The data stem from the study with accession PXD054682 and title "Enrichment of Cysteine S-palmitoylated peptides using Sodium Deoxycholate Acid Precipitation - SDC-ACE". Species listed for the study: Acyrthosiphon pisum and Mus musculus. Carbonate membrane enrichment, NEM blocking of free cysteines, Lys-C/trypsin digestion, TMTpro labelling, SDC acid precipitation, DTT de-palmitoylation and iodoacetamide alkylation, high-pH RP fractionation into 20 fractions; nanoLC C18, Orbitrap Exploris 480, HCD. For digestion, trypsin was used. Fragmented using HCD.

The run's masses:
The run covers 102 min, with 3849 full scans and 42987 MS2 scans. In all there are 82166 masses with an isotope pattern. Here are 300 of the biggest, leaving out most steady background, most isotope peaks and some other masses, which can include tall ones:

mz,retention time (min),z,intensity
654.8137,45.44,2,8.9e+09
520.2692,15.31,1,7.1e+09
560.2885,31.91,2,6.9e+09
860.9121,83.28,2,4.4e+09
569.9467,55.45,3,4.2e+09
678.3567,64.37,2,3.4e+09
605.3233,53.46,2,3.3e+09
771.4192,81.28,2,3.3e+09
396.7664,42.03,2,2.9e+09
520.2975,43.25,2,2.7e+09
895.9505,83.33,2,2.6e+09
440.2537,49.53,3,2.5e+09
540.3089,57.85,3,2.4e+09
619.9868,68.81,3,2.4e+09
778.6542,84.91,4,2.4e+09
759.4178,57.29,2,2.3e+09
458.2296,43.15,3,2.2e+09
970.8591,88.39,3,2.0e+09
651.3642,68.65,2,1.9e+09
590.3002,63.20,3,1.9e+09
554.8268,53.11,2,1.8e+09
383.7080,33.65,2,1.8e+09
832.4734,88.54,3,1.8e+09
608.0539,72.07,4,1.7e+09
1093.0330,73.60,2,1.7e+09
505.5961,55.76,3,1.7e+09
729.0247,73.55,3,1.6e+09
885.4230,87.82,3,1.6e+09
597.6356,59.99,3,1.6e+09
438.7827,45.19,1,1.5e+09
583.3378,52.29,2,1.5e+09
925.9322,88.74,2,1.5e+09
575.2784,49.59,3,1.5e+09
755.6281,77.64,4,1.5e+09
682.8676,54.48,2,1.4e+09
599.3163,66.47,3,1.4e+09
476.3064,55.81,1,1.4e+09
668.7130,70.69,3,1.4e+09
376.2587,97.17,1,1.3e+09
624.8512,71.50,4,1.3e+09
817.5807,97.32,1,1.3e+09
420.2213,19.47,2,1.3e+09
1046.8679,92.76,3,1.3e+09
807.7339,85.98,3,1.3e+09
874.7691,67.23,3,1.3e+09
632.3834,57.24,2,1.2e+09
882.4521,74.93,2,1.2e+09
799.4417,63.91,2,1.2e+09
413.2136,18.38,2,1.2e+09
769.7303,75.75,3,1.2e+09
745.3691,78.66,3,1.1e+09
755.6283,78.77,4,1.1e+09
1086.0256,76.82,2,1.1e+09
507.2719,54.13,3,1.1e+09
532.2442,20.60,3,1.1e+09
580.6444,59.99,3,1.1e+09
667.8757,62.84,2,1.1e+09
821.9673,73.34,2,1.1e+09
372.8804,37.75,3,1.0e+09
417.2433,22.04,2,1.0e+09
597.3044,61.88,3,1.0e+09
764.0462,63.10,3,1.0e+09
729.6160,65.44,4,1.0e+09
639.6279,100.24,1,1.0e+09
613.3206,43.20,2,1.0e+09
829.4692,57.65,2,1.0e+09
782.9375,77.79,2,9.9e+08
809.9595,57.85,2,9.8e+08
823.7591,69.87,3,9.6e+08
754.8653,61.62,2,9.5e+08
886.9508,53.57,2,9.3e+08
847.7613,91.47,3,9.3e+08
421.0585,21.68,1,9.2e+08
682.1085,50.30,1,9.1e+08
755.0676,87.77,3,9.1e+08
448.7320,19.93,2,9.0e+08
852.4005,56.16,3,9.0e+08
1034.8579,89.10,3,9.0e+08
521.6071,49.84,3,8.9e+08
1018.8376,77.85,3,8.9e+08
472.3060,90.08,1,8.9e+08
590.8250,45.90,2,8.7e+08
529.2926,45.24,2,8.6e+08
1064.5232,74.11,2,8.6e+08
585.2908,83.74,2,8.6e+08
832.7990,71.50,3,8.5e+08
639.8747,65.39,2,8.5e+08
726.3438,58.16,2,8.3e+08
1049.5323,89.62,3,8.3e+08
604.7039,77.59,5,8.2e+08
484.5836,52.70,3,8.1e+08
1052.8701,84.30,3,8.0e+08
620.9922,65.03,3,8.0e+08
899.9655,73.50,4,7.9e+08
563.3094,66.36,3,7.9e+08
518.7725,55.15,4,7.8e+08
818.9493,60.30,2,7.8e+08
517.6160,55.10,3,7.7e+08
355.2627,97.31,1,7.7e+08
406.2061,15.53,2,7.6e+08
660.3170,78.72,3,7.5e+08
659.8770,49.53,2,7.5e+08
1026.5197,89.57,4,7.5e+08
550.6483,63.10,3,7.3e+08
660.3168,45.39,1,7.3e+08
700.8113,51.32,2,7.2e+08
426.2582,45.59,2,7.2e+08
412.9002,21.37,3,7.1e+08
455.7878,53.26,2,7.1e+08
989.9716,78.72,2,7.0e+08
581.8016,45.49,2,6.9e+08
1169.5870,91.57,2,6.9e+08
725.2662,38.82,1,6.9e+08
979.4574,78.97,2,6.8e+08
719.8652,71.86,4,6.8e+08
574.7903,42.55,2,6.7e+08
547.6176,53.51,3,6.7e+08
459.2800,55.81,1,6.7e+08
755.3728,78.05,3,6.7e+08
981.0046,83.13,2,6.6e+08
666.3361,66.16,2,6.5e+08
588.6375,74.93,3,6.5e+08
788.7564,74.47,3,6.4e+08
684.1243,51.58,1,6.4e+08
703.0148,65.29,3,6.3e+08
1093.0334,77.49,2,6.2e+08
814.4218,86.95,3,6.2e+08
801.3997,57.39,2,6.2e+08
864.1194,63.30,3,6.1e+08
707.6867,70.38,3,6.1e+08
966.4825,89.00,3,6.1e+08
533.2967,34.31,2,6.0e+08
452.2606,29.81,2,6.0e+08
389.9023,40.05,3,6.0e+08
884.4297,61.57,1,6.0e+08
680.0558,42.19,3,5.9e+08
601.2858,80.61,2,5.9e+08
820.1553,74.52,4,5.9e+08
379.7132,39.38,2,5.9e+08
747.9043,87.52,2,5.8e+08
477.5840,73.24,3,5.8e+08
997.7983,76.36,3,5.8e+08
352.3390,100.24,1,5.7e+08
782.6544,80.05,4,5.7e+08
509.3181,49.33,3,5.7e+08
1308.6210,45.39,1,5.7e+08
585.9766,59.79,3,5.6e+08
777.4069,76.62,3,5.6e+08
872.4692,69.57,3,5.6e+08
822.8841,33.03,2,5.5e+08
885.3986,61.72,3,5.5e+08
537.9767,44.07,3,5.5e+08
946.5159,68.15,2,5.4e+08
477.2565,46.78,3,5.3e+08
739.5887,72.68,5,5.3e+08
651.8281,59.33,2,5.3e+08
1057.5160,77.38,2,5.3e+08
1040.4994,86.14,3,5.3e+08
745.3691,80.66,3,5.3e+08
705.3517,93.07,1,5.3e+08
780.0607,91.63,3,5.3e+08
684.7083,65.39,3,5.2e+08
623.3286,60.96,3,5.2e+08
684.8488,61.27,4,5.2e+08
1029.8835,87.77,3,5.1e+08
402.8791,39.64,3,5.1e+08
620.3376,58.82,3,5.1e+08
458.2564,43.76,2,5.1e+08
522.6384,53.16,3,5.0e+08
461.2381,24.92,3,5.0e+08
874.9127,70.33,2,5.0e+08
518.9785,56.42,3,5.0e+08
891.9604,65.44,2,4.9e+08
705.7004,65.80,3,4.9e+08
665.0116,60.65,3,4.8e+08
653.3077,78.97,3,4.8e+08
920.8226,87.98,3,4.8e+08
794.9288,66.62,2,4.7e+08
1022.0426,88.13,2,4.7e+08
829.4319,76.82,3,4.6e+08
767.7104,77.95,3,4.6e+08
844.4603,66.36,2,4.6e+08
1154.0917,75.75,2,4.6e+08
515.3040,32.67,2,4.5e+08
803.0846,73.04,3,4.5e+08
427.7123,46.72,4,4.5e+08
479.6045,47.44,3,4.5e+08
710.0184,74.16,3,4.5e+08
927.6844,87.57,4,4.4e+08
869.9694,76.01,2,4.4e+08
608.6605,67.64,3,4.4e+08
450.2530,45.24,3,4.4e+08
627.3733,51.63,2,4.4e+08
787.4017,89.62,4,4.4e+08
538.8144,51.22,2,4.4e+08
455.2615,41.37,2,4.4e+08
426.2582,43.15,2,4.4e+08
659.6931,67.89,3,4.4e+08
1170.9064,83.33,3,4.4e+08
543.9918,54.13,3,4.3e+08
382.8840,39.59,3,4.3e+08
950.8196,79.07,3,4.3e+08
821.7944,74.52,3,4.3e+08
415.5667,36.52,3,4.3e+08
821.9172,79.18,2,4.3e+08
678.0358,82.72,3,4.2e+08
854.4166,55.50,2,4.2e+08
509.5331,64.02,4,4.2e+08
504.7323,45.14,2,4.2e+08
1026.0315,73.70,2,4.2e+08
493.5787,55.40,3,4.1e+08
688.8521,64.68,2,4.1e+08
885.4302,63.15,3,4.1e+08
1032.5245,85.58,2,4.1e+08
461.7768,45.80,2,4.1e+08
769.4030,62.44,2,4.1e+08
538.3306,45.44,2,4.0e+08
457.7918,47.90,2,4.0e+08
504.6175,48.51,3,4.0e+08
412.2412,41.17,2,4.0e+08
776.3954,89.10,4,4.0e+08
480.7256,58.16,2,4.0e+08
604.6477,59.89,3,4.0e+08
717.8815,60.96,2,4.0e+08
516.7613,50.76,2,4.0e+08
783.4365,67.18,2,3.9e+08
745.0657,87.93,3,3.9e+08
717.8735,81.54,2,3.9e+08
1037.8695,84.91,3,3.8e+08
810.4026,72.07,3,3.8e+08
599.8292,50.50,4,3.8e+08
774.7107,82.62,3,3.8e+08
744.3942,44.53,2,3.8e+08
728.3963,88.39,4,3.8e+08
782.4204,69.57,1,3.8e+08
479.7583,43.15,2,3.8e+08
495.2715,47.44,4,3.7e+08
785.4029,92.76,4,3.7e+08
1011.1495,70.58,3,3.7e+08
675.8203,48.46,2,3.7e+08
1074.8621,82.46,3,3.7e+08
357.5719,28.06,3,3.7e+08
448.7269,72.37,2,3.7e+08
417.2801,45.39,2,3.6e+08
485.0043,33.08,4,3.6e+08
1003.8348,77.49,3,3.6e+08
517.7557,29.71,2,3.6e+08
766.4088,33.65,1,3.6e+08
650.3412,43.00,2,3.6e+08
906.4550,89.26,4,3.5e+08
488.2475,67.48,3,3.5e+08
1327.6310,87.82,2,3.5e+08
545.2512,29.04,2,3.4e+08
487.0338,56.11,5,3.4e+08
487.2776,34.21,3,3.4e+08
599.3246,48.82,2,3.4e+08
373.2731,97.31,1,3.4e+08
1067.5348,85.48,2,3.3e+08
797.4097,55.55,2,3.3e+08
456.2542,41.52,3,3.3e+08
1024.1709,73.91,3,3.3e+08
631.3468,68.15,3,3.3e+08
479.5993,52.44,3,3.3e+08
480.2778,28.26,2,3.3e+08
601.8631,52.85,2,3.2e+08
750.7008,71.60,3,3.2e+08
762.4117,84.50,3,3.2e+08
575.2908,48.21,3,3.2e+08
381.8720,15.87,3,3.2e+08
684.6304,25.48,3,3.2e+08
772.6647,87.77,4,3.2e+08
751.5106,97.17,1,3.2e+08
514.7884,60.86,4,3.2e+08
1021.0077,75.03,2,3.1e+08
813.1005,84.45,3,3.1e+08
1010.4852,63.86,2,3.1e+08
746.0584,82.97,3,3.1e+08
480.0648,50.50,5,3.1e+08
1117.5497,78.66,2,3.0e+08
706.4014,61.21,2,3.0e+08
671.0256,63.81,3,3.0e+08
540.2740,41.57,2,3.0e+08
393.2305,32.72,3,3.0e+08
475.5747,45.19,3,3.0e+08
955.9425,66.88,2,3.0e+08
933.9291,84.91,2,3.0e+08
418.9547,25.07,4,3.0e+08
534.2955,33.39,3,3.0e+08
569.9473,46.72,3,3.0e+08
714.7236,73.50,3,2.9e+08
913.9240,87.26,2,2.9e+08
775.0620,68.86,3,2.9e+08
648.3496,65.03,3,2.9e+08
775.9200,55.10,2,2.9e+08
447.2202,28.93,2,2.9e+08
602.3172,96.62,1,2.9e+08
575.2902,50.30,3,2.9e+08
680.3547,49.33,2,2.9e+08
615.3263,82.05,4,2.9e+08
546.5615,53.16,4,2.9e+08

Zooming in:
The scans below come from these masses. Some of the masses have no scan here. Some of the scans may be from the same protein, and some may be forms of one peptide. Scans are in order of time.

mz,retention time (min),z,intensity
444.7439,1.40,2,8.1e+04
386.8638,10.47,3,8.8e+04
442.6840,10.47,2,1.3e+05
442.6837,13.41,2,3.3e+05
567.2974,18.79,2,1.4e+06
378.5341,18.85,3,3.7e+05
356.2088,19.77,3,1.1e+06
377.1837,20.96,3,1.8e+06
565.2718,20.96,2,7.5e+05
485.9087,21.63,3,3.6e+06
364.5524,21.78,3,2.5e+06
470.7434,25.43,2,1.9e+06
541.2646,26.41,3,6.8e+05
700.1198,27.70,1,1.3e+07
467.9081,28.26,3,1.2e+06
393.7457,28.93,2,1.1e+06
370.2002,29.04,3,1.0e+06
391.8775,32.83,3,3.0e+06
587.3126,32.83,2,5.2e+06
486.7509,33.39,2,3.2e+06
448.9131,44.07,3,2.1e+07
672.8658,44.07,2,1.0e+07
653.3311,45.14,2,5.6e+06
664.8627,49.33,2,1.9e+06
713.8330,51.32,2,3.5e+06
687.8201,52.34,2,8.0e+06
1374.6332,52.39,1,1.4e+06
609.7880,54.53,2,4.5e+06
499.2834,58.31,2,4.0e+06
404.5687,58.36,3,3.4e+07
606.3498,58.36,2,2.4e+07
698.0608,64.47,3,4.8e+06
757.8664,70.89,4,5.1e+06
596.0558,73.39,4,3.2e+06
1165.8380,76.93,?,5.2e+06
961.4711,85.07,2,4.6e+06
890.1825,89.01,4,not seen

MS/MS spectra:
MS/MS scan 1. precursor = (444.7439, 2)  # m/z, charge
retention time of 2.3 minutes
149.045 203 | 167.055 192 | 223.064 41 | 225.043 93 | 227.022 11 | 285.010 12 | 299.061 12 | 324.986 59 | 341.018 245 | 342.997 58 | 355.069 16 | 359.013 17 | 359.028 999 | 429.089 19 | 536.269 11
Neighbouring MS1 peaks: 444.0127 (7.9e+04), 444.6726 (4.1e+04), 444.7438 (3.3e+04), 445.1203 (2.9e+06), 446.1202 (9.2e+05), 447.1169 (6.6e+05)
Assignments: 536.269 y4
Proposed peptide: VGPVSHHR
Confidence: tentative
Protein: Dolichyl-diphosphooligosaccharide--protein glycosyltransferase 48 kDa subunit (Ddost, O54734), if the peptide is right

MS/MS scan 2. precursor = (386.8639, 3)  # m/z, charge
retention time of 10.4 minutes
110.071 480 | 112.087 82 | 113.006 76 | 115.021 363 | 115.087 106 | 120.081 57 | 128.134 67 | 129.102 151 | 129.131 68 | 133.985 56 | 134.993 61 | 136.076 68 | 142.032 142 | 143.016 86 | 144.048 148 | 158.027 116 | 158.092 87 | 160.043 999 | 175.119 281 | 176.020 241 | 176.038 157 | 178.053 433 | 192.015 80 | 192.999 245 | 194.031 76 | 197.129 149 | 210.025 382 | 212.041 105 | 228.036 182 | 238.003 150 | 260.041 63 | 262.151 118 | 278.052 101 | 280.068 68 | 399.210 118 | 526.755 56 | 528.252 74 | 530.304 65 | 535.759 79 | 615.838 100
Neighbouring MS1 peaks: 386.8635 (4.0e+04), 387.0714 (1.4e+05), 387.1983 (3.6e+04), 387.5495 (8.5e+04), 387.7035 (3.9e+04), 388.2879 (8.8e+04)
Assignments: 110.071 imm(H) | 175.119 y1 | 262.151 y2 | 399.210 y3 | 158.092 y1-NH3 | 112.087 imm(R-NH3) | 535.759 y8-NH3++ | 528.252 y4 | 120.081 imm(F)
Proposed peptide: AQRFQEHSR
Confidence: confident
Protein: Propionyl-CoA carboxylase alpha chain, mitochondrial (Pcca, Q91ZA3)

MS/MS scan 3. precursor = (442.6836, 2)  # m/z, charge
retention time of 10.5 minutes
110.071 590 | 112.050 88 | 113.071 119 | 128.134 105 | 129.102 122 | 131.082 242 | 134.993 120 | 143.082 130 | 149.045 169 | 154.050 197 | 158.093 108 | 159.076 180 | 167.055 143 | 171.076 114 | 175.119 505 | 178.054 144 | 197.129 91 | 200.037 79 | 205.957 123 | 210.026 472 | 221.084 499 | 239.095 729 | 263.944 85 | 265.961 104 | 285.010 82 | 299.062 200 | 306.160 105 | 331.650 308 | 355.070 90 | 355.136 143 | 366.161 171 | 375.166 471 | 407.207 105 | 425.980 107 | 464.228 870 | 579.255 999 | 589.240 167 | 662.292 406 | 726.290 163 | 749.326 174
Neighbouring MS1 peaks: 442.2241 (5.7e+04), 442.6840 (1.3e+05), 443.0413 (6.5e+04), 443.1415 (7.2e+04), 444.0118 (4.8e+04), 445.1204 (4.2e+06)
Assignments: 579.255 y5 | 464.228 y4 | 175.119 y1 | 662.292 y6-CH4SO | 131.082 a2 | 159.076 b2 | 749.326 y7-CH4SO | 726.290 y6 | 355.136 y6-NH3++ | 158.093 y1-NH3 | 306.160 y2 | 407.207 y3
Proposed peptide: ASM[Oxidation]DGTMR
Confidence: confident
Protein: Low-density lipoprotein receptor-related protein 2 (Lrp2, A2ARV4)

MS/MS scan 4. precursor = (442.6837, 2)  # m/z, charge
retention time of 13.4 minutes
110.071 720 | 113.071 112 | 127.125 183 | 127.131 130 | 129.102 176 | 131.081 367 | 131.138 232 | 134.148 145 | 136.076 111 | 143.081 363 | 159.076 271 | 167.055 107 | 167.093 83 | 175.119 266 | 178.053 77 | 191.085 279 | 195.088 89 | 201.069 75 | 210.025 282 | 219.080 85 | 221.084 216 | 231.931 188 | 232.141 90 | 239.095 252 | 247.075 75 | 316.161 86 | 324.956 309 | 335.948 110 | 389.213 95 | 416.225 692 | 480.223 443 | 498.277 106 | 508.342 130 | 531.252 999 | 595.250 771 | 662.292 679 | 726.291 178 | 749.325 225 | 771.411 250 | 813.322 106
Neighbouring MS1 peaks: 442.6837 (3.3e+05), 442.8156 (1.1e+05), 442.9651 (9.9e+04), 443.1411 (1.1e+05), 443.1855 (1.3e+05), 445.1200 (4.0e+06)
The same precursor as scan 3, but 3 min later. A modification may sit on another residue here, which would move the fragments between the two sites. Shared peaks include that scan's b2, y1 and y6.
Assignments: 531.252 y5-CH4SO | 595.250 y5 | 416.225 y4-CH4SO | 662.292 y6-CH4SO | 480.223 y4 | 131.081 a2 | 159.076 b2 | 175.119 y1 | 749.325 y7-CH4SO | 726.291 y6 | 813.322 y7
Proposed peptide: ASMDGTM[Oxidation]R
Confidence: confident
Protein: Low-density lipoprotein receptor-related protein 2 (Lrp2, A2ARV4)

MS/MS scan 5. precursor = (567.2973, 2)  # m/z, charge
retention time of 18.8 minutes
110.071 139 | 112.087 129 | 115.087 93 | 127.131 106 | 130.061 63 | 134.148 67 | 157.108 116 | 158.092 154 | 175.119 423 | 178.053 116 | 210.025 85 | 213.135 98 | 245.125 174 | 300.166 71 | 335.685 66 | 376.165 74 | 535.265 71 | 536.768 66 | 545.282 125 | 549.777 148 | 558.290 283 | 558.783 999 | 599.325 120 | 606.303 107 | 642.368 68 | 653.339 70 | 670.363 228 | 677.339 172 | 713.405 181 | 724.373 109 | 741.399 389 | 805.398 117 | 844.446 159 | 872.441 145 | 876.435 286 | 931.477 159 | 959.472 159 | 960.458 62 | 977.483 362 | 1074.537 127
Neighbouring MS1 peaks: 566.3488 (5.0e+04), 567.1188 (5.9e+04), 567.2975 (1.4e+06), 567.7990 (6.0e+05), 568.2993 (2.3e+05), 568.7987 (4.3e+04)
Assignments: 558.783 prec-NH3++ | 175.119 y1 | 741.399 b8 | 977.483 y10 | 876.435 y9 | 558.290 prec-H2O++ | 670.363 b7 | 713.405 a8 | 245.125 y2-NH3 | 677.339 y7 | 931.477 a10 | 959.472 b10 | 844.446 a9 | 158.092 y1-NH3 | 872.441 b9 | 112.087 imm(R-NH3) | 599.325 b6 | 805.398 y8 | 157.108 y1-H2O | 724.373 b8-NH3 | 606.303 y6 | 376.165 y3-NH3 | 300.166 b6++ | 535.265 y5 | 653.339 b7-NH3 | 642.368 a7 | 335.685 b7++ | 960.458 y10-NH3
Proposed peptide: RTAQAAAAMSR
Confidence: confident
Protein: Galactokinase (Galk1, Q9R0N0)

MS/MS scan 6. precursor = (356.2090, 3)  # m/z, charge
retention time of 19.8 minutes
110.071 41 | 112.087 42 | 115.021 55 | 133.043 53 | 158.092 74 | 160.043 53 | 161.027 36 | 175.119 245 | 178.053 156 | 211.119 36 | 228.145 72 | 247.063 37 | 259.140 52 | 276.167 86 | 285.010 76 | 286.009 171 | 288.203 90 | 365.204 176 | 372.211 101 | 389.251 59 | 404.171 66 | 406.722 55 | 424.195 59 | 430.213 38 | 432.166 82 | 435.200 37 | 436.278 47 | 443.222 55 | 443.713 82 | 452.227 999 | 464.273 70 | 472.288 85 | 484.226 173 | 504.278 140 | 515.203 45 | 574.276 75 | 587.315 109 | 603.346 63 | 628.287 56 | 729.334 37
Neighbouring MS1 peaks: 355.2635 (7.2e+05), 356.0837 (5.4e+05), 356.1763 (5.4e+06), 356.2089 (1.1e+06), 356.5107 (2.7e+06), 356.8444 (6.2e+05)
Assignments: 175.119 y1 | 365.204 b3 | 504.278 y4 | 288.203 y2 | 158.092 y1-NH3 | 228.145 b2 | 464.273 b4 | 603.346 y5 | 436.278 a4 | 112.087 imm(R-NH3) | 110.071 imm(H) | 211.119 b2-NH3
Proposed peptide: ARHVVSEIR
Confidence: confident
Protein: Galactokinase (Galk1, Q9R0N0)

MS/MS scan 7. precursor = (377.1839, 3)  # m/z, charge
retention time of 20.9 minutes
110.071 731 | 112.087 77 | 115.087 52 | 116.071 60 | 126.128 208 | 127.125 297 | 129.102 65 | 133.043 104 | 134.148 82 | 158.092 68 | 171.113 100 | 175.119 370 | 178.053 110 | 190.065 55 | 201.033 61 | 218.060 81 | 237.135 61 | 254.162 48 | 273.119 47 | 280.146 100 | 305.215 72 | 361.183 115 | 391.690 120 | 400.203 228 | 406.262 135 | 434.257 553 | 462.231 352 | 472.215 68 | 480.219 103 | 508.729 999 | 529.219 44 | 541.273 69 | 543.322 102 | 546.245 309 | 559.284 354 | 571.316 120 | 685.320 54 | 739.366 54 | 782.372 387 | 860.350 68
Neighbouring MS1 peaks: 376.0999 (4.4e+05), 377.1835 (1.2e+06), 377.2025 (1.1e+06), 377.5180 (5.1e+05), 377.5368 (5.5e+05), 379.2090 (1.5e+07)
Assignments: 508.729 y8++ | 782.372 y6-NH3 | 175.119 y1 | 546.245 y4 | 400.203 y6++ | 391.690 y6-NH3++ | 133.043 imm(C(cam)) | 480.219 y7++ | 171.113 b2 | 112.087 imm(R-NH3) | 158.092 y1-NH3 | 685.320 y5-NH3 | 529.219 y4-NH3
Proposed peptide: IGC[Carbamidomethyl]PRPNC[Carbamidomethyl]R
Confidence: confident
Protein: Type 2 phosphatidylinositol 4,5-bisphosphate 4-phosphatase (Pip4p2, Q9CZX7)

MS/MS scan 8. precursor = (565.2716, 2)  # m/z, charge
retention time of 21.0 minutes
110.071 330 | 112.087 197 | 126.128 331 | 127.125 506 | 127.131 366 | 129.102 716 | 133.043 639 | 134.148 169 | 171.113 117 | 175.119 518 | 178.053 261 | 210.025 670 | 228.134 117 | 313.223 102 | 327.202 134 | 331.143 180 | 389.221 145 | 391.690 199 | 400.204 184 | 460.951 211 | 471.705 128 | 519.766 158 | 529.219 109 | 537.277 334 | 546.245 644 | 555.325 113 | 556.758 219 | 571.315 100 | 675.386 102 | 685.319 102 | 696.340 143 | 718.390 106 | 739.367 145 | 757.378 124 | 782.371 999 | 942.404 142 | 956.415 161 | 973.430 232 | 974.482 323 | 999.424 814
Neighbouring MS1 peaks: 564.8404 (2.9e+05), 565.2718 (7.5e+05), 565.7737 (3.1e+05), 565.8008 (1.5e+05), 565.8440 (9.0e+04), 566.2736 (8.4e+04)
Same neutral mass as scan 7, in a different charge state and at about the same time. Recurring here: scan 7's b2, y1, y4 and y6++.
Assignments: 782.371 y6-NH3 | 999.424 y8-NH3 | 546.245 y4 | 133.043 imm(C(cam)) | 175.119 y1 | 556.758 prec-NH3++ | 391.690 y6-NH3++ | 112.087 imm(R-NH3) | 400.204 y6++ | 331.143 b3 | 942.404 y7-NH3 | 471.705 y7-NH3++ | 171.113 b2 | 529.219 y4-NH3 | 685.319 y5-NH3
Proposed peptide: IGC[Carbamidomethyl]PRPNC[Carbamidomethyl]R
Confidence: confident
Protein: Type 2 phosphatidylinositol 4,5-bisphosphate 4-phosphatase (Pip4p2, Q9CZX7)

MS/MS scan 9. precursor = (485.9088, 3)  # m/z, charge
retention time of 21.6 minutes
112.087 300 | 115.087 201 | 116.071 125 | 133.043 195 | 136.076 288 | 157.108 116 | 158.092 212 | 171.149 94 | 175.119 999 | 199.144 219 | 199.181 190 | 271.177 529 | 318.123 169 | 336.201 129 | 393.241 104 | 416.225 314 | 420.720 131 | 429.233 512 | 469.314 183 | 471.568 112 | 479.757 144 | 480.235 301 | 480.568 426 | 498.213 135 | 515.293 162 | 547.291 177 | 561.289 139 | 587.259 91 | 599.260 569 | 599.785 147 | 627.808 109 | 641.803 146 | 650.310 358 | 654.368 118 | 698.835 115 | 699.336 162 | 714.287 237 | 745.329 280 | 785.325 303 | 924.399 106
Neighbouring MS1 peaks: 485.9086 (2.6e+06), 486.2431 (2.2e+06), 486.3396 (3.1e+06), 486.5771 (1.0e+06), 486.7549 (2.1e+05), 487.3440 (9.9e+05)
Assignments: 175.119 y1 | 599.260 y4 | 429.233 b8++ | 480.568 prec-NH3+++ isotope | 650.310 y11++ | 416.225 b4 | 785.325 y6 | 480.235 prec-NH3+++ | 112.087 imm(R-NH3) | 136.076 imm(Y) | 714.287 y5 | 158.092 y1-NH3 | 133.043 imm(C(cam)) | 318.123 y2-NH3 | 515.293 b5 | 599.785 y10++ | 479.757 b9++ | 561.289 b10++ | 498.213 y3 | 420.720 b8-NH3++ | 336.201 b6++ | 654.368 b6-NH3 | 157.108 y1-H2O | 924.399 y7-NH3
Proposed peptide: RTASVRADTYC[Carbamidomethyl]R
Confidence: confident
Protein: Potassium/sodium hyperpolarization-activated cyclic nucleotide-gated channel 1 (Hcn1, O88704) (or a close relative)

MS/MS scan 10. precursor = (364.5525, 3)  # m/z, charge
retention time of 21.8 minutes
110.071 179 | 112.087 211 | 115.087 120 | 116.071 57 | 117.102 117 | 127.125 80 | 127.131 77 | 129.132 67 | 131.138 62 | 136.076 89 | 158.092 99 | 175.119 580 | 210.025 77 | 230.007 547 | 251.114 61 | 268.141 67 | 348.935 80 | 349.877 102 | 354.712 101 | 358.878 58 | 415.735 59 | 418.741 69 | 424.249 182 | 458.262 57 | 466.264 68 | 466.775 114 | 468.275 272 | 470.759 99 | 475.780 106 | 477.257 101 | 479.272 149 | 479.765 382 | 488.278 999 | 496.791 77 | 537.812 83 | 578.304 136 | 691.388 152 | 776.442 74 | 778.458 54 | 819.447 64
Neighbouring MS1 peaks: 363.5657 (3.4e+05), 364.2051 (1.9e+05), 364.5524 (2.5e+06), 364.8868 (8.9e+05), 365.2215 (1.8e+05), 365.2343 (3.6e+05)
Assignments: 488.278 y7-NH3++ | 175.119 y1 | 112.087 imm(R-NH3) | 424.249 y6-NH3++ | 691.388 y5-NH3 | 578.304 y4-NH3 | 354.712 y5++ | 477.257 y3-NH3 | 158.092 y1-NH3 | 136.076 imm(Y) | 496.791 y7++ | 358.878 prec-NH3+++
Proposed peptide: VQRLTYRR
Confidence: fairly confident
Protein: Large ribosomal subunit protein eL34 (Rpl34, Q9D1R9)

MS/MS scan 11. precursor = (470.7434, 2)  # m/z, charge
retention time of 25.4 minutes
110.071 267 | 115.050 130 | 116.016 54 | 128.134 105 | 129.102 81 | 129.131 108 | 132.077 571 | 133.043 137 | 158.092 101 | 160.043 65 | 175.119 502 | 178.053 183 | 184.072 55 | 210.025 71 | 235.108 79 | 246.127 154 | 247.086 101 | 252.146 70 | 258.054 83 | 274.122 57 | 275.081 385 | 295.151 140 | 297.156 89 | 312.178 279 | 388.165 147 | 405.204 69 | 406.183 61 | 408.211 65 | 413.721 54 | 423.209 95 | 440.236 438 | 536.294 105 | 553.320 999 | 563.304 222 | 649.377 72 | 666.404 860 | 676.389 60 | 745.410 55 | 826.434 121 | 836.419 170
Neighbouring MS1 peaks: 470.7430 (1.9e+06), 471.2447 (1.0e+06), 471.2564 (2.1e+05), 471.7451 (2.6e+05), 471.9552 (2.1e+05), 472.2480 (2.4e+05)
Assignments: 553.320 y4 | 666.404 y5 | 175.119 y1 | 440.236 y3 | 275.081 b2 | 312.178 y2 | 110.071 imm(H) | 246.127 int C[Carbamidomethyl]L-CO | 388.165 b3 | 295.151 y2-NH3 | 133.043 imm(C(cam)) | 826.434 y6 | 536.294 y4-NH3 | 158.092 y1-NH3 | 247.086 a2 | 423.209 y3-NH3 | 258.054 b2-NH3 | 649.377 y5-NH3 | 405.204 y6-NH3++ | 274.122 int C[Carbamidomethyl]L | 413.721 y6++
Proposed peptide: NC[Carbamidomethyl]LLQHR
Confidence: confident
Protein: Apoptotic protease-activating factor 1 (Apaf1, O88879)

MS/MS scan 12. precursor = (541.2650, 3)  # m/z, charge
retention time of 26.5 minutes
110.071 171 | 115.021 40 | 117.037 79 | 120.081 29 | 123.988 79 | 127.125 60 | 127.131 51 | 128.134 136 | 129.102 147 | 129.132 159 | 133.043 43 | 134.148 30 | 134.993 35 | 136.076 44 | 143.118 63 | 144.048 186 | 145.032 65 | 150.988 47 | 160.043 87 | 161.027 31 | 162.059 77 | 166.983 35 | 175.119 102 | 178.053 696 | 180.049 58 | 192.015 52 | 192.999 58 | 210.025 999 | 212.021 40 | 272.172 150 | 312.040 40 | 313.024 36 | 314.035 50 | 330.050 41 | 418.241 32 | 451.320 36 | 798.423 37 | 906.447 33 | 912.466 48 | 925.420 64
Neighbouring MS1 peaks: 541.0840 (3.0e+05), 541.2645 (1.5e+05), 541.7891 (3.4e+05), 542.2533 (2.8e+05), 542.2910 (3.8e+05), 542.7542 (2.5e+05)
Assignments: 175.119 y1 | 133.043 imm(C(cam)) | 906.447 y8 | 418.241 y4
Proposed peptide: KDPSC[Carbamidomethyl]KTC[Carbamidomethyl]NISVGR
Confidence: tentative
Protein: Phytanoyl-CoA hydroxylase-interacting protein (Phyhip, Q8K0S0) (or a close relative), if the peptide is right

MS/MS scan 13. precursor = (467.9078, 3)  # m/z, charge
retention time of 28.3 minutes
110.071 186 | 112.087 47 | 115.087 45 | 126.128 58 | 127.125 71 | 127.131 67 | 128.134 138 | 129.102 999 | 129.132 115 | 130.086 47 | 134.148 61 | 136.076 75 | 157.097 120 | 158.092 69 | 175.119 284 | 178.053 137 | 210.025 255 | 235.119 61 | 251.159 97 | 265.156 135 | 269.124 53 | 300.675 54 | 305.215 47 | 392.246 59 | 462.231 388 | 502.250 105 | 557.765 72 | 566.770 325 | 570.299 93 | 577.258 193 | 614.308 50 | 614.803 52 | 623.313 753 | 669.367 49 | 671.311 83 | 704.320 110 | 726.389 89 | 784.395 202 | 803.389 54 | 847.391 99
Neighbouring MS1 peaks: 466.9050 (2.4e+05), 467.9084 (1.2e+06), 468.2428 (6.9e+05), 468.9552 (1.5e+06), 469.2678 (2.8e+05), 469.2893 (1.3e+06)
Assignments: 129.102 a2 | 623.313 y11++ | 462.231 y4 | 566.770 y10++ | 175.119 y1 | 577.258 y5 | 157.097 b2 | 502.250 y9++ | 847.391 y8 | 726.389 b7 | 557.765 y10-H2O++ | 158.092 y1-NH3 | 614.803 y11-NH3++ | 614.308 b12++ | 112.087 imm(R-NH3)
Proposed peptide: GVIERGNVDGTER
Confidence: confident
Protein: Low-density lipoprotein receptor-related protein 2 (Lrp2, A2ARV4)

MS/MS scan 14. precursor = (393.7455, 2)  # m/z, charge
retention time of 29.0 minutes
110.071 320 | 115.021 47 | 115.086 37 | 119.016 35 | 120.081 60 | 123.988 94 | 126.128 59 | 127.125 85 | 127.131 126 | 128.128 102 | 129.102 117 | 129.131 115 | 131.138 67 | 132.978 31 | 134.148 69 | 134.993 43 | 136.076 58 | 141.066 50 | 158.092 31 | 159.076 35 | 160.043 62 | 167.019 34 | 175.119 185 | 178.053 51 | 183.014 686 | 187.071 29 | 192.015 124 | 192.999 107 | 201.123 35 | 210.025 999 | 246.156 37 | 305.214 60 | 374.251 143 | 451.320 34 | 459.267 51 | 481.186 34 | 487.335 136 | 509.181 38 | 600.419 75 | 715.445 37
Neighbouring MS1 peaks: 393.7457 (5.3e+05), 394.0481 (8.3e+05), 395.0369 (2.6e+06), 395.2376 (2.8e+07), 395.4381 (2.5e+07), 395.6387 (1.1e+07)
Assignments: 175.119 y1 | 374.251 y3 | 487.335 y4 | 600.419 y5 | 715.445 y6 | 246.156 y2 | 159.076 a2 | 158.092 y1-NH3 | 187.071 b2
Proposed peptide: ADLLKAR
Confidence: fairly confident
Protein: E3 ubiquitin-protein ligase NEDD4 (Nedd4, P46935)

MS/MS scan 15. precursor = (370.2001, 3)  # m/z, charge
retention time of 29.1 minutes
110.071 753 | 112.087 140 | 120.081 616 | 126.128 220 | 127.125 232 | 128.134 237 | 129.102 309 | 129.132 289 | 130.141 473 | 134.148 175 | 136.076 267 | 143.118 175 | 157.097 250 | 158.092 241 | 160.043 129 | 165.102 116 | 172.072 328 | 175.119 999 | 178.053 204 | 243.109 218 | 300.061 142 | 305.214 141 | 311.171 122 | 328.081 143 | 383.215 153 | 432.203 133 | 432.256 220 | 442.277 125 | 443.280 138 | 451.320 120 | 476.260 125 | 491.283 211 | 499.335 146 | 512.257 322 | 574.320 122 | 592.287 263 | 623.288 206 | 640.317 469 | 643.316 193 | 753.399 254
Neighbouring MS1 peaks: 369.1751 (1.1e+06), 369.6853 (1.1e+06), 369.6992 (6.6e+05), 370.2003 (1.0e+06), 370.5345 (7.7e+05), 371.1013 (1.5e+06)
Assignments: 175.119 y1 | 110.071 imm(H) | 640.317 y5 | 512.257 y4 | 753.399 y6 | 158.092 y1-NH3 | 243.109 int GNA | 623.288 y5-NH3 | 143.118 a2 | 383.215 y3 | 112.087 imm(R-NH3)
Proposed peptide: IGNALQEAHR
Confidence: confident
Protein: Collagen alpha-6(VI) chain (Col6a6, Q8C6K9) (or a close relative)

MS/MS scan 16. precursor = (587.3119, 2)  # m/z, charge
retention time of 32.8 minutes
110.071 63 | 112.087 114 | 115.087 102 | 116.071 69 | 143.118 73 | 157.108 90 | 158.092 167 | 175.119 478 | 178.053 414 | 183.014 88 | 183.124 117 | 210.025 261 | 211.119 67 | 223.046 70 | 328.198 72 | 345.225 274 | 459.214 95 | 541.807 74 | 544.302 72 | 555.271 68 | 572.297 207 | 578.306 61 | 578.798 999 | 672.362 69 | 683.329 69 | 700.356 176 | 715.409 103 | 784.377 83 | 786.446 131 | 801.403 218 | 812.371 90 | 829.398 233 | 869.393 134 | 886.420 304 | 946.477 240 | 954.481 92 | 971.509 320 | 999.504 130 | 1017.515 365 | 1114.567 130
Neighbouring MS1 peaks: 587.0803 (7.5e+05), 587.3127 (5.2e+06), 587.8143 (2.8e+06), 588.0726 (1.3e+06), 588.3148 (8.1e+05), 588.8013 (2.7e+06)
Assignments: 578.798 prec-NH3++ | 175.119 y1 | 1017.515 y9 | 971.509 a9 | 886.420 b8 | 345.225 y3 | 946.477 y8 | 829.398 b7 | 801.403 a7 | 572.297 b5 | 700.356 b6 | 158.092 y1-NH3 | 869.393 b8-NH3 | 786.446 y7 | 999.504 b9 | 112.087 imm(R-NH3) | 715.409 y6 | 459.214 b4 | 812.371 b7-NH3 | 157.108 y1-H2O | 544.302 a5 | 328.198 y3-NH3 | 683.329 b6-NH3 | 672.362 a6 | 555.271 b5-NH3 | 211.119 b2-NH3 | 578.306 prec-H2O++
Proposed peptide: RAC[Carbamidomethyl]ALQEGLR
Confidence: confident
Protein: Formimidoyltransferase-cyclodeaminase (Ftcd, Q91XD4)

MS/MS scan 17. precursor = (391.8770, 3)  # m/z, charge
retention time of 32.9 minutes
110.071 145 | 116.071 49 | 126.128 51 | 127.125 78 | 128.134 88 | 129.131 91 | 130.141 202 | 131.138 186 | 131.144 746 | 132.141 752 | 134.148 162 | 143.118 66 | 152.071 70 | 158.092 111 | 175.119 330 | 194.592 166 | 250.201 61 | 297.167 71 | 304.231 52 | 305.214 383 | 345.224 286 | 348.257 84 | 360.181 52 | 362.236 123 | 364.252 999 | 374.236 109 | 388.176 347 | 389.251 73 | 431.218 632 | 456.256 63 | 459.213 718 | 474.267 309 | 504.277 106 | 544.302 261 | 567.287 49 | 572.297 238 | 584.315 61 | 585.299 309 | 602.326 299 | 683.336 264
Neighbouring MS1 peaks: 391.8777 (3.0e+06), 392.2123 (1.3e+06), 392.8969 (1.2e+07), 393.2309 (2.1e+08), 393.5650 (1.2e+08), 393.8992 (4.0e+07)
Same neutral mass as scan 16, at another charge and at about the same time. Shared peaks include that scan's b4, b5, y1 and y3.
Assignments: 459.213 b4 | 431.218 a4 | 388.176 b3 | 175.119 y1 | 585.299 y5-NH3 | 474.267 y4 | 602.326 y5 | 345.224 y3 | 683.336 b6-NH3 | 544.302 a5 | 572.297 b5 | 194.592 b3++ | 158.092 y1-NH3 | 456.256 y4-H2O | 584.315 y5-H2O | 360.181 a3
Proposed peptide: RAC[Carbamidomethyl]ALQEGLR
Confidence: confident
Protein: Formimidoyltransferase-cyclodeaminase (Ftcd, Q91XD4)

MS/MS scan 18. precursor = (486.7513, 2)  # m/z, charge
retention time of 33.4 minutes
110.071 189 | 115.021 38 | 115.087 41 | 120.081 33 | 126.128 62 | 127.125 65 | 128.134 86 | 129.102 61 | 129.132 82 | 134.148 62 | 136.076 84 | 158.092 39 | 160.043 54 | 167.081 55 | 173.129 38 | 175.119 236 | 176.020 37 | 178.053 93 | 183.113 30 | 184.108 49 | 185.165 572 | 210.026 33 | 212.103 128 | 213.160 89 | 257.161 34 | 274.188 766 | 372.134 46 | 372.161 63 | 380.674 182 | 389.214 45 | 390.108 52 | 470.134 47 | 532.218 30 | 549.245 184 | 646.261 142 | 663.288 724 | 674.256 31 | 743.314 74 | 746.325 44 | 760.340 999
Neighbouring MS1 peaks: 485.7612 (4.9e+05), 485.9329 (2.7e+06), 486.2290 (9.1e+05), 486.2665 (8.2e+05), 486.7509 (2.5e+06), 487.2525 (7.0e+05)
Assignments: 760.340 y6 | 274.188 y2 | 663.288 y5 | 185.165 a2 | 175.119 y1 | 549.245 y4 | 380.674 y6++ | 646.261 y5-NH3 | 212.103 int PN | 213.160 b2 | 743.314 y6-NH3 | 372.161 y6-NH3++ | 390.108 int NC[Carbamidomethyl]D | 184.108 int PN-CO | 372.134 int PNC[Carbamidomethyl] | 389.214 y3 | 158.092 y1-NH3 | 257.161 y2-NH3 | 532.218 y4-NH3
Proposed peptide: LVPNC[Carbamidomethyl]DVR
Confidence: confident
Protein: Hexokinase HKDC1 (Hkdc1, Q91W97)

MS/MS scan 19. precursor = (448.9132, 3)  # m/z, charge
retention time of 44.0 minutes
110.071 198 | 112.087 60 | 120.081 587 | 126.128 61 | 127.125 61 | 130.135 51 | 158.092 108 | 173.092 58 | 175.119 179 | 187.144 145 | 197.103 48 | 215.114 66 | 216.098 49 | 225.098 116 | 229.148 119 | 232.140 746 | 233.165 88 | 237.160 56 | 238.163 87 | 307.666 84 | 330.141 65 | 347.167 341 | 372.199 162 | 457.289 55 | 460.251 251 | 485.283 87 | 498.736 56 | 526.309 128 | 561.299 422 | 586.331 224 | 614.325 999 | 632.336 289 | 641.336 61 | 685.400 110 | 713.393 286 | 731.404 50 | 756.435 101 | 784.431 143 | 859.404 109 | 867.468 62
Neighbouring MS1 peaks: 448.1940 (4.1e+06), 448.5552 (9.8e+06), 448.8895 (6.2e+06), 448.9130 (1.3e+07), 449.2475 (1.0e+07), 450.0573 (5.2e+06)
Assignments: 614.325 b5 | 232.140 y2 | 561.299 y5 | 347.167 y3 | 632.336 y6 | 713.393 b6 | 460.251 y4 | 586.331 a5 | 175.119 y1 | 372.199 b3 | 784.431 b7 | 685.400 a6 | 158.092 y1-NH3 | 756.435 a7 | 485.283 b4 | 307.666 b5++ | 215.114 y2-NH3 | 330.141 y3-NH3 | 867.468 b8-H2O | 112.087 imm(R-NH3) | 173.092 int AT | 457.289 a4 | 731.404 y7 | 216.098 b2
Proposed peptide: SQRIEVATLDGR
Confidence: confident
Protein: Low-density lipoprotein receptor-related protein 2 (Lrp2, A2ARV4)

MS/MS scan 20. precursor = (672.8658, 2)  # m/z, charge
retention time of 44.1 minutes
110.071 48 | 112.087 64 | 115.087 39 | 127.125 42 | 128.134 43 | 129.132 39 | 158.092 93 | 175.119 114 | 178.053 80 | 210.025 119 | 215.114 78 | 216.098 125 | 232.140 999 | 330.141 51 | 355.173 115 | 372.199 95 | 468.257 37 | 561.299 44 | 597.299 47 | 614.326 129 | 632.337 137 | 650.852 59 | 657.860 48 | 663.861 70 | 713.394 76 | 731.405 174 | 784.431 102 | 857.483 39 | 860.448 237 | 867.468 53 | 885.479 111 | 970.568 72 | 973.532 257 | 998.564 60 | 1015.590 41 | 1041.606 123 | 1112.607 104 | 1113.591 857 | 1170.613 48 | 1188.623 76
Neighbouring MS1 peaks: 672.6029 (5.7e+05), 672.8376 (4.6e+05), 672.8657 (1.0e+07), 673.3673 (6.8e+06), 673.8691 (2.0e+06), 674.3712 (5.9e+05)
The same neutral mass as scan 19, at another charge and at about the same time. Recurring here: that scan's b5, b6, b7, y1, y2, y5, y6 and y7.
Assignments: 232.140 y2 | 1113.591 b10 | 973.532 y9 | 860.448 y8 | 731.405 y7 | 632.337 y6 | 614.326 b5 | 216.098 b2 | 355.173 b3-NH3 | 175.119 y1 | 885.479 b8 | 1112.607 y10-NH3 | 784.431 b7 | 372.199 b3 | 158.092 y1-NH3 | 215.114 y2-NH3 | 713.394 b6 | 970.568 a9 | 663.861 prec-H2O++ | 112.087 imm(R-NH3) | 998.564 b9 | 867.468 b8-H2O | 330.141 y3-NH3 | 1170.613 b11 | 597.299 b5-NH3 | 561.299 y5 | 857.483 a8 | 468.257 b4-NH3
Proposed peptide: SQRIEVATLDGR
Confidence: confident
Protein: Low-density lipoprotein receptor-related protein 2 (Lrp2, A2ARV4)

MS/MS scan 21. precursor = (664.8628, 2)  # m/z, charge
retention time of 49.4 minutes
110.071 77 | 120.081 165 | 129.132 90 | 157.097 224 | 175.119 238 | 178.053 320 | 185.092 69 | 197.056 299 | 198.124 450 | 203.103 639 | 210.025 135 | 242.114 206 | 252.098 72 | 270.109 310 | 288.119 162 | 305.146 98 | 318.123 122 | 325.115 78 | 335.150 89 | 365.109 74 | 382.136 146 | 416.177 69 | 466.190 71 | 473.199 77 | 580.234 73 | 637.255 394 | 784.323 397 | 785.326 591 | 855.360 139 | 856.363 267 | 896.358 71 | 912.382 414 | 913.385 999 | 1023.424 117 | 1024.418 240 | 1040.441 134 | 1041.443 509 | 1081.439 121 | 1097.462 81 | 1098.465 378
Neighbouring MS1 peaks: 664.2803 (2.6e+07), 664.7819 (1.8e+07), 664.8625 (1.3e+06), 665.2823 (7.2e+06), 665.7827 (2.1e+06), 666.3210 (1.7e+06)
Assignments: 175.119 y1
Proposed peptide: LAQVEVAVESQR
Confidence: tentative
Other contenders: PSGSSPRRSLQR as its M+1 isotope (doubtful)
The fragments do not clearly separate these candidates.
Protein: GrpE protein homolog 2, mitochondrial (Grpel2, O88396), if the peptide is right

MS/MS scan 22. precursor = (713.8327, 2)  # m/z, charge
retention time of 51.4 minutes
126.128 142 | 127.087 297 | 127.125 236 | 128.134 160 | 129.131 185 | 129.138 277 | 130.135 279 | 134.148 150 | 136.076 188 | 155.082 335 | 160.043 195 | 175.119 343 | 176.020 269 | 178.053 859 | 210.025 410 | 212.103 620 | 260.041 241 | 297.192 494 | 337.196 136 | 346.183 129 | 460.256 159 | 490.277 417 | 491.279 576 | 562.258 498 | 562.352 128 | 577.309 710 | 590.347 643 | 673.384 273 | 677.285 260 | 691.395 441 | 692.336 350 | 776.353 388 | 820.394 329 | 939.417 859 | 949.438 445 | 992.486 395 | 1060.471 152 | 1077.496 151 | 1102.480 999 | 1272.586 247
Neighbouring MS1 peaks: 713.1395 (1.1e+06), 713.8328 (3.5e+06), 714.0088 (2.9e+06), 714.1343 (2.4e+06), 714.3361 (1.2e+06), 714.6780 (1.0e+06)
Assignments: 1102.480 y9 | 939.417 y8 | 212.103 b3 | 562.258 y5 | 776.353 y7 | 175.119 y1 | 155.082 b2 | 127.087 a2 | 677.285 y6 | 1272.586 y11 | 136.076 imm(Y) | 346.183 y3
Proposed peptide: GPGLYYVDSEGNR
Confidence: confident
Protein: Proteasome subunit beta type-5 (Psmb5, O55234)

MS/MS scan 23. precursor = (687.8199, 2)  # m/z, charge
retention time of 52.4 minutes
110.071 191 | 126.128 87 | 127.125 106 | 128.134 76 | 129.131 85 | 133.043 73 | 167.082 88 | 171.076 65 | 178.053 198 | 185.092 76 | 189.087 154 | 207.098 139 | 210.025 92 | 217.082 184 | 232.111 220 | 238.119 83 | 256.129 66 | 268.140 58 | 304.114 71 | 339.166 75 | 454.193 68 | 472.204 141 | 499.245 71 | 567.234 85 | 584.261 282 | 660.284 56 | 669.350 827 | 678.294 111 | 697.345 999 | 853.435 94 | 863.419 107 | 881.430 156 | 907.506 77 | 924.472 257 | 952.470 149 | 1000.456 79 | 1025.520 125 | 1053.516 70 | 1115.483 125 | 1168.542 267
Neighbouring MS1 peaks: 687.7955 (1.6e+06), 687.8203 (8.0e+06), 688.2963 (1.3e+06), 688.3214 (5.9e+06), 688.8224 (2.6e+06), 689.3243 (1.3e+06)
Assignments: 697.345 b6 | 669.350 a6 | 584.261 b5 | 1168.542 b11 | 924.472 a9 | 217.082 int TD | 881.430 b8 | 189.087 y2-H2O | 952.470 b9 | 472.204 int PSATD | 207.098 y2 | 1025.520 a10 | 678.294 y7 | 863.419 b8-H2O | 853.435 a8 | 167.082 int PS-H2O | 567.234 b5-NH3 | 238.119 int PSA-H2O | 185.092 int PS | 133.043 imm(C(cam)) | 304.114 y3-H2O | 1053.516 b10 | 256.129 int PSA | 268.140 b2 | 660.284 y7-H2O
Proposed peptide: [Gln->pyro-Glu]-QRC[Carbamidomethyl]VGLPSATDTS
Confidence: confident
Protein: Thioredoxin-related transmembrane protein 1 (Tmx1, Q8VBT0)

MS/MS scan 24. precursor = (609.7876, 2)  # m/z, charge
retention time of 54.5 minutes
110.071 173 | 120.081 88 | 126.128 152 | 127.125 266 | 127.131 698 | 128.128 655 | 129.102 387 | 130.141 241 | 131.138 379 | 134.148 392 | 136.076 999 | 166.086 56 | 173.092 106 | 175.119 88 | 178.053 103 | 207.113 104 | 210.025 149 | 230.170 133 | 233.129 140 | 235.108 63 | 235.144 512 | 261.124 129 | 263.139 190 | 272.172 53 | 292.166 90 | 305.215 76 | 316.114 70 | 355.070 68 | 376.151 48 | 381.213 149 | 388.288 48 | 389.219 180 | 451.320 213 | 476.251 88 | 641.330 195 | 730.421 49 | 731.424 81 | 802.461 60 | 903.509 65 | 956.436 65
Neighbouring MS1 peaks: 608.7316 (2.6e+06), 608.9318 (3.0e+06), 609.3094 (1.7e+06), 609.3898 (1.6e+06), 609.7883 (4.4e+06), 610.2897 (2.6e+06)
Assignments: 136.076 imm(Y) | 235.144 a2 | 641.330 y5 | 263.139 b2 | 389.219 int PYK | 381.213 y3 | 476.251 int PYKS | 120.081 imm(F) | 316.114 int AED | 956.436 y8 | 235.108 y2-H2O | 166.086 y1 | 376.151 int DPY
Proposed peptide: VYAEDPYKSF
Confidence: leaning
Protein: Propionyl-CoA carboxylase alpha chain, mitochondrial (Pcca, Q91ZA3), if the peptide is right

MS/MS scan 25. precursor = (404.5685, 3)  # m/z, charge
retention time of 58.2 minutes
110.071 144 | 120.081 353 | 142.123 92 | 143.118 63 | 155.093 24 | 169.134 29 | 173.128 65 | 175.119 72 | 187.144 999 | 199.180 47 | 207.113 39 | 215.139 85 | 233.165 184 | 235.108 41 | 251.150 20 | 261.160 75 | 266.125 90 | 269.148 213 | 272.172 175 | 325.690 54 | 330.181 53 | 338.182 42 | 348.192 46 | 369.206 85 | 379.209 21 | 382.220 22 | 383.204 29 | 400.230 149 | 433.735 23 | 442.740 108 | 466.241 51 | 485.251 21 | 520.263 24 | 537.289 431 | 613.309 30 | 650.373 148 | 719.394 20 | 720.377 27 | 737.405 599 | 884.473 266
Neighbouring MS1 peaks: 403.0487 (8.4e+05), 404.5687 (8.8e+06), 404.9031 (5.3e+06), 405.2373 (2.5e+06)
Assignments: 187.144 a2 | 737.405 y6 | 537.289 y4 | 120.081 imm(F) | 884.473 y7 | 269.148 y4++ | 233.165 int IF-CO | 272.172 y2 | 400.230 y3 | 650.373 y5 | 110.071 imm(H) | 442.740 y7++ | 266.125 int HQ | 369.206 y6++ | 215.139 b2 | 261.160 int IF | 175.119 y1 | 325.690 y5++ | 330.181 int IFS-H2O | 466.241 int SIHQ | 348.192 int IFS | 338.182 int SIH | 235.108 int FS | 207.113 int FS-CO | 383.204 y3-NH3 | 720.377 y6-NH3 | 520.263 y4-NH3 | 433.735 y7-H2O++ | 382.220 y3-H2O | 485.251 int FSIH | 379.209 int IHQ | 719.394 y6-H2O | 251.150 int IH
Proposed peptide: TIIFSIHQPR
Confidence: confident
Protein: Broad substrate specificity ATP-binding cassette transporter ABCG2 (Abcg2, Q7TMS5)

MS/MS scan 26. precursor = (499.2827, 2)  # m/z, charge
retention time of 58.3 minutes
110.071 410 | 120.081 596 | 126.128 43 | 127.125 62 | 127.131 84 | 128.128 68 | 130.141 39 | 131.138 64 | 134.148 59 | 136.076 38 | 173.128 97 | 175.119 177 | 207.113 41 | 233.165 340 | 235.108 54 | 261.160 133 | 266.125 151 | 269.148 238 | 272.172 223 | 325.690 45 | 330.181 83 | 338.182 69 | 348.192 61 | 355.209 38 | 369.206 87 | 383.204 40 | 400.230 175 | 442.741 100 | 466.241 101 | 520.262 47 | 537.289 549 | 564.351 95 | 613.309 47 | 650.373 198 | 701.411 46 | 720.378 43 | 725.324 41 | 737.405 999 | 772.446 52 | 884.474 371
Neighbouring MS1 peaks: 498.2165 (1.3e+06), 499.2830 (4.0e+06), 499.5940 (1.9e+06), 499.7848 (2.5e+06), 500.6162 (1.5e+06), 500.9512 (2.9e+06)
Compared with scan 25, this peptide measures about 214.13 Da lighter. The peaks in common include that scan's y4, y4++, y5, y5++, y6, y6++, y7 and y7++.
Assignments: 737.405 y6 | 120.081 imm(F) | 537.289 y4 | 110.071 imm(H) | 884.474 y7 | 233.165 a2 | 269.148 y4++ | 272.172 y2 | 650.373 y5 | 175.119 y1 | 400.230 y3 | 266.125 int HQ | 261.160 b2 | 466.241 int SIHQ | 442.741 y7++ | 369.206 y6++ | 330.181 b3-H2O | 338.182 int SIH | 348.192 b3 | 235.108 int FS | 520.262 y4-NH3 | 325.690 y5++ | 720.378 y6-NH3 | 207.113 int FS-CO | 383.204 y3-NH3
Proposed peptide: IFSIHQPR
Confidence: confident
Protein: Broad substrate specificity ATP-binding cassette transporter ABCG2 (Abcg2, Q7TMS5)

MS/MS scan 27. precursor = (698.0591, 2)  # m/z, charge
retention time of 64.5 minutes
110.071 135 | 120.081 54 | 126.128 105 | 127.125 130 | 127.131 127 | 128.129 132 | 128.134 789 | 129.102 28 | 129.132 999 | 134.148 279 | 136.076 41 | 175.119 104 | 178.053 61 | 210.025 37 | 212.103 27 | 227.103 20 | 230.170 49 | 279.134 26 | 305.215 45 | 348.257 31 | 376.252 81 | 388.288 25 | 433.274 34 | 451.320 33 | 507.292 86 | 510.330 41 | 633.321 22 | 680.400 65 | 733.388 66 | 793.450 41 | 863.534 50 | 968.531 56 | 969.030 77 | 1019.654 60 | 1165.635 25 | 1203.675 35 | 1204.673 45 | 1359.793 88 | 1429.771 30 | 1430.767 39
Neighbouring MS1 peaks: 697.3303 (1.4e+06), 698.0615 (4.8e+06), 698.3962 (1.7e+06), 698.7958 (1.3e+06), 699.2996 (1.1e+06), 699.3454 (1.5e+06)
Assignments: none
Proposed peptide: unassigned

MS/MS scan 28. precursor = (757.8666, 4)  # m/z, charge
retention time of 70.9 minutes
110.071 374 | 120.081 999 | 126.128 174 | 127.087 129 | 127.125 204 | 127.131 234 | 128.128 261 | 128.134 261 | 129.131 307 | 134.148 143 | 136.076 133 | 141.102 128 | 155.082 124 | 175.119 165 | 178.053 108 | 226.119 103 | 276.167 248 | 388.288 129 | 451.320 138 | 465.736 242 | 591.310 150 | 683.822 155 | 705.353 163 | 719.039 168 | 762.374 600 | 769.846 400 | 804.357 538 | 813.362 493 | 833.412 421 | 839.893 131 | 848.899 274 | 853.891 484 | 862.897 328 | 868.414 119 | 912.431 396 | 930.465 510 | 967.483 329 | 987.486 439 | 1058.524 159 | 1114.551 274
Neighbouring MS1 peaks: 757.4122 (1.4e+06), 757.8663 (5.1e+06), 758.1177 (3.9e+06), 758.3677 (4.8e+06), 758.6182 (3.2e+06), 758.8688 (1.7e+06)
Assignments: 120.081 imm(F) | 762.374 y7 | 804.357 b13-H2O++ | 930.465 y9 | 813.362 b13++ | 853.891 b14-H2O++ | 987.486 y10 | 833.412 y8 | 769.846 b12++ | 912.431 b15++ | 110.071 imm(H) | 967.483 b7 | 862.897 b14++ | 1114.551 b8 | 276.167 y2 | 465.736 y9++ | 175.119 y1 | 705.353 y6 | 1058.524 y11 | 683.822 b10++ | 591.310 y5 | 136.076 imm(Y) | 127.087 int GP-CO | 155.082 int GP | 868.414 b6 | 226.119 int AGP
Proposed peptide: FC[Carbamidomethyl]RQYLVFHDGDSVVFAGPAGNSVETR
Confidence: confident
Protein: Acylamino-acid-releasing enzyme (Apeh, Q8R146)

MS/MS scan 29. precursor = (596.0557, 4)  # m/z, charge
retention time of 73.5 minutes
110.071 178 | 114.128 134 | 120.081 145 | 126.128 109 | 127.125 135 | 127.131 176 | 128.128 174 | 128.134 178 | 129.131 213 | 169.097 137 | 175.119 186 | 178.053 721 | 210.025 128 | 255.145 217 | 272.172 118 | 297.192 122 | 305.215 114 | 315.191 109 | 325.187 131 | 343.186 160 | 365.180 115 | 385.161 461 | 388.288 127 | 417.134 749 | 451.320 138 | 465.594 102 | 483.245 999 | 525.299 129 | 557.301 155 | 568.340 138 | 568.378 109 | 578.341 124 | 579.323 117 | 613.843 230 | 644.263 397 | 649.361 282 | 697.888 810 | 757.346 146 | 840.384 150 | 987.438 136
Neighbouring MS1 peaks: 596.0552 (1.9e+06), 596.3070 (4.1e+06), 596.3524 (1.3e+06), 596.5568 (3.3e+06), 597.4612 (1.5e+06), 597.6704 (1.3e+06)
Assignments: 697.888 y12++ | 644.263 b6 | 649.361 y11++ | 613.843 y10++ | 175.119 y1 | 110.071 imm(H) | 557.301 y9++ | 840.384 b8-H2O | 757.346 b7 | 987.438 b9 | 465.594 y12+++
Proposed peptide: AGDREDITEPAIC[Carbamidomethyl]ALRHLTSR
Confidence: fairly confident
Protein: Catenin beta-1 (Ctnnb1, Q02248)

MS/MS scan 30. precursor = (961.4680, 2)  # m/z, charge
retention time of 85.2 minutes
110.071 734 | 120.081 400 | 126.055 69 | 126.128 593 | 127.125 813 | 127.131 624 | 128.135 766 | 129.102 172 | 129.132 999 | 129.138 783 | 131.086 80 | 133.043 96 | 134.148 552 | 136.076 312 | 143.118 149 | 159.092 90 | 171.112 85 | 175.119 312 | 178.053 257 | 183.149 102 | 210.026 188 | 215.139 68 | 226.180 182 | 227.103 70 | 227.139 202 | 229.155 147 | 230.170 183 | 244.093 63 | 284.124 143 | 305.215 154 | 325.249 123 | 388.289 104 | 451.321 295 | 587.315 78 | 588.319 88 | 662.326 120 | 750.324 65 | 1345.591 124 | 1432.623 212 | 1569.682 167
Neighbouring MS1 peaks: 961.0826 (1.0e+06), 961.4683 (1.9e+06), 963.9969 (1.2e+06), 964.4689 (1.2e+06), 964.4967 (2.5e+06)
Assignments: none
Proposed peptide: unidentified

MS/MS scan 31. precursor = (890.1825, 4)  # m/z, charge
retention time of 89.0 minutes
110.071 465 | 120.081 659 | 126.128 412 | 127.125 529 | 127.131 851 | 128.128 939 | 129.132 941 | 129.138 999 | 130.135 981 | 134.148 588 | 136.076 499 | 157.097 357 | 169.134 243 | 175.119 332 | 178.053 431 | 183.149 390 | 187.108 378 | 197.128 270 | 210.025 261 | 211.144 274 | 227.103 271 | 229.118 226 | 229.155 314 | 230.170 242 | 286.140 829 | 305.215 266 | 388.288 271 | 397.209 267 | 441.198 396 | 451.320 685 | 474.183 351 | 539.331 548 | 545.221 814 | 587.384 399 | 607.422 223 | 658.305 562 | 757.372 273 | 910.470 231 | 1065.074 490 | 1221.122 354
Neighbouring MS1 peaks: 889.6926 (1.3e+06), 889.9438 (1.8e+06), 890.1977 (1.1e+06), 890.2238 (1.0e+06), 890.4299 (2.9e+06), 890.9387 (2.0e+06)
Assignments: 286.140 b3 | 120.081 imm(F) | 136.076 imm(Y) | 110.071 imm(H) | 157.097 b2
Proposed peptide: VGEVPLADSILC[Carbamidomethyl]DGLTDAFHNYHMGITAENVAK
Confidence: tentative
Protein: Acetyl-Coenzyme A acetyltransferase 3 (Acat3, Q80X81), if the peptide is right

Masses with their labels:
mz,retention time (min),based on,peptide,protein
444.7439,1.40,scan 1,VGPVSHHR (uncertain),"Ddost, if the peptide is right"
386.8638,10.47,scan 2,AQRFQEHSR,Pcca
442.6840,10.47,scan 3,ASM[Oxidation]DGTMR,Lrp2
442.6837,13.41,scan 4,ASMDGTM[Oxidation]R,Lrp2
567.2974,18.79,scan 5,RTAQAAAAMSR,Galk1
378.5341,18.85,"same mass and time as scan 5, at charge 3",RTAQAAAAMSR,Galk1
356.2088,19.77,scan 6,ARHVVSEIR,Galk1
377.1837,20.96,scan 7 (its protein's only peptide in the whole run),IGC[Carbamidomethyl]PRPNC[Carbamidomethyl]R,Pip4p2 (rests on one peptide)
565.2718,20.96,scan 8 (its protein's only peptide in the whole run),IGC[Carbamidomethyl]PRPNC[Carbamidomethyl]R,Pip4p2 (rests on one peptide)
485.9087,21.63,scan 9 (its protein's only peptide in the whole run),RTASVRADTYC[Carbamidomethyl]R,Hcn1 (or a close relative) (rests on one peptide)
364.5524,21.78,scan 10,VQRLTYRR,Rpl34
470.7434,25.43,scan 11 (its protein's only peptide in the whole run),NC[Carbamidomethyl]LLQHR,Apaf1 (rests on one peptide)
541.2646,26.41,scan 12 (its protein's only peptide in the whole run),KDPSC[Carbamidomethyl]KTC[Carbamidomethyl]NISVGR (uncertain),"Phyhip (or a close relative), if the peptide is right (rests on one peptide)"
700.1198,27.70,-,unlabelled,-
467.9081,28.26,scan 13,GVIERGNVDGTER,Lrp2
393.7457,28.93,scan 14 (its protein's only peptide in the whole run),ADLLKAR,Nedd4 (rests on one peptide)
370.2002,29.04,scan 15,IGNALQEAHR,Col6a6 (or a close relative)
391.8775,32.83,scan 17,RAC[Carbamidomethyl]ALQEGLR,Ftcd
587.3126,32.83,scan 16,RAC[Carbamidomethyl]ALQEGLR,Ftcd
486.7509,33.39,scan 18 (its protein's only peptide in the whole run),LVPNC[Carbamidomethyl]DVR,Hkdc1 (rests on one peptide)
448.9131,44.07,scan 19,SQRIEVATLDGR,Lrp2
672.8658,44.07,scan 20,SQRIEVATLDGR,Lrp2
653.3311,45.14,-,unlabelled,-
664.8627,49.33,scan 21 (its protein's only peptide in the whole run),LAQVEVAVESQR (uncertain),"Grpel2, if the peptide is right (rests on one peptide)"
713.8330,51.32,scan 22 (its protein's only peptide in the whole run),GPGLYYVDSEGNR,Psmb5 (rests on one peptide)
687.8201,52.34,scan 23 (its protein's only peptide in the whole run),[Gln->pyro-Glu]-QRC[Carbamidomethyl]VGLPSATDTS,Tmx1 (rests on one peptide)
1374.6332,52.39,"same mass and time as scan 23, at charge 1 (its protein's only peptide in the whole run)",[Gln->pyro-Glu]-QRC[Carbamidomethyl]VGLPSATDTS,Tmx1 (rests on one peptide)
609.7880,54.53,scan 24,VYAEDPYKSF (uncertain),"Pcca, if the peptide is right"
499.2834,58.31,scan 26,IFSIHQPR,Abcg2
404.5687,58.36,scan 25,TIIFSIHQPR,Abcg2
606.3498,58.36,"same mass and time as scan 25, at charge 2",TIIFSIHQPR,Abcg2
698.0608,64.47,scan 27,unlabelled,-
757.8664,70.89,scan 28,FC[Carbamidomethyl]RQYLVFHDGDSVVFAGPAGNSVETR,Apeh
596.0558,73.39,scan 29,AGDREDITEPAIC[Carbamidomethyl]ALRHLTSR,Ctnnb1
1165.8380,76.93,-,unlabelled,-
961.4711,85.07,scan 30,unlabelled,-
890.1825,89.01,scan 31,VGEVPLADSILC[Carbamidomethyl]DGLTDAFHNYHMGITAENVAK (uncertain),"Acat3, if the peptide is right"

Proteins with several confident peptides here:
- Scans 3, 4, 13, 19 and 20: 3 peptides of Low-density lipoprotein receptor-related protein 2 (Lrp2, A2ARV4). These scans cover residues 1583-1590, 1942-1954 and 4165-4176 of its 4660 residues.
- Scans 5 and 6: 2 peptides of Galactokinase (Galk1, Q9R0N0). These scans cover residues 278-297 of its 392 residues.
- Scans 25 and 26: 2 peptides of Broad substrate specificity ATP-binding cassette transporter ABCG2 (Abcg2, Q7TMS5). These scans cover residues 236-245 of its 657 residues.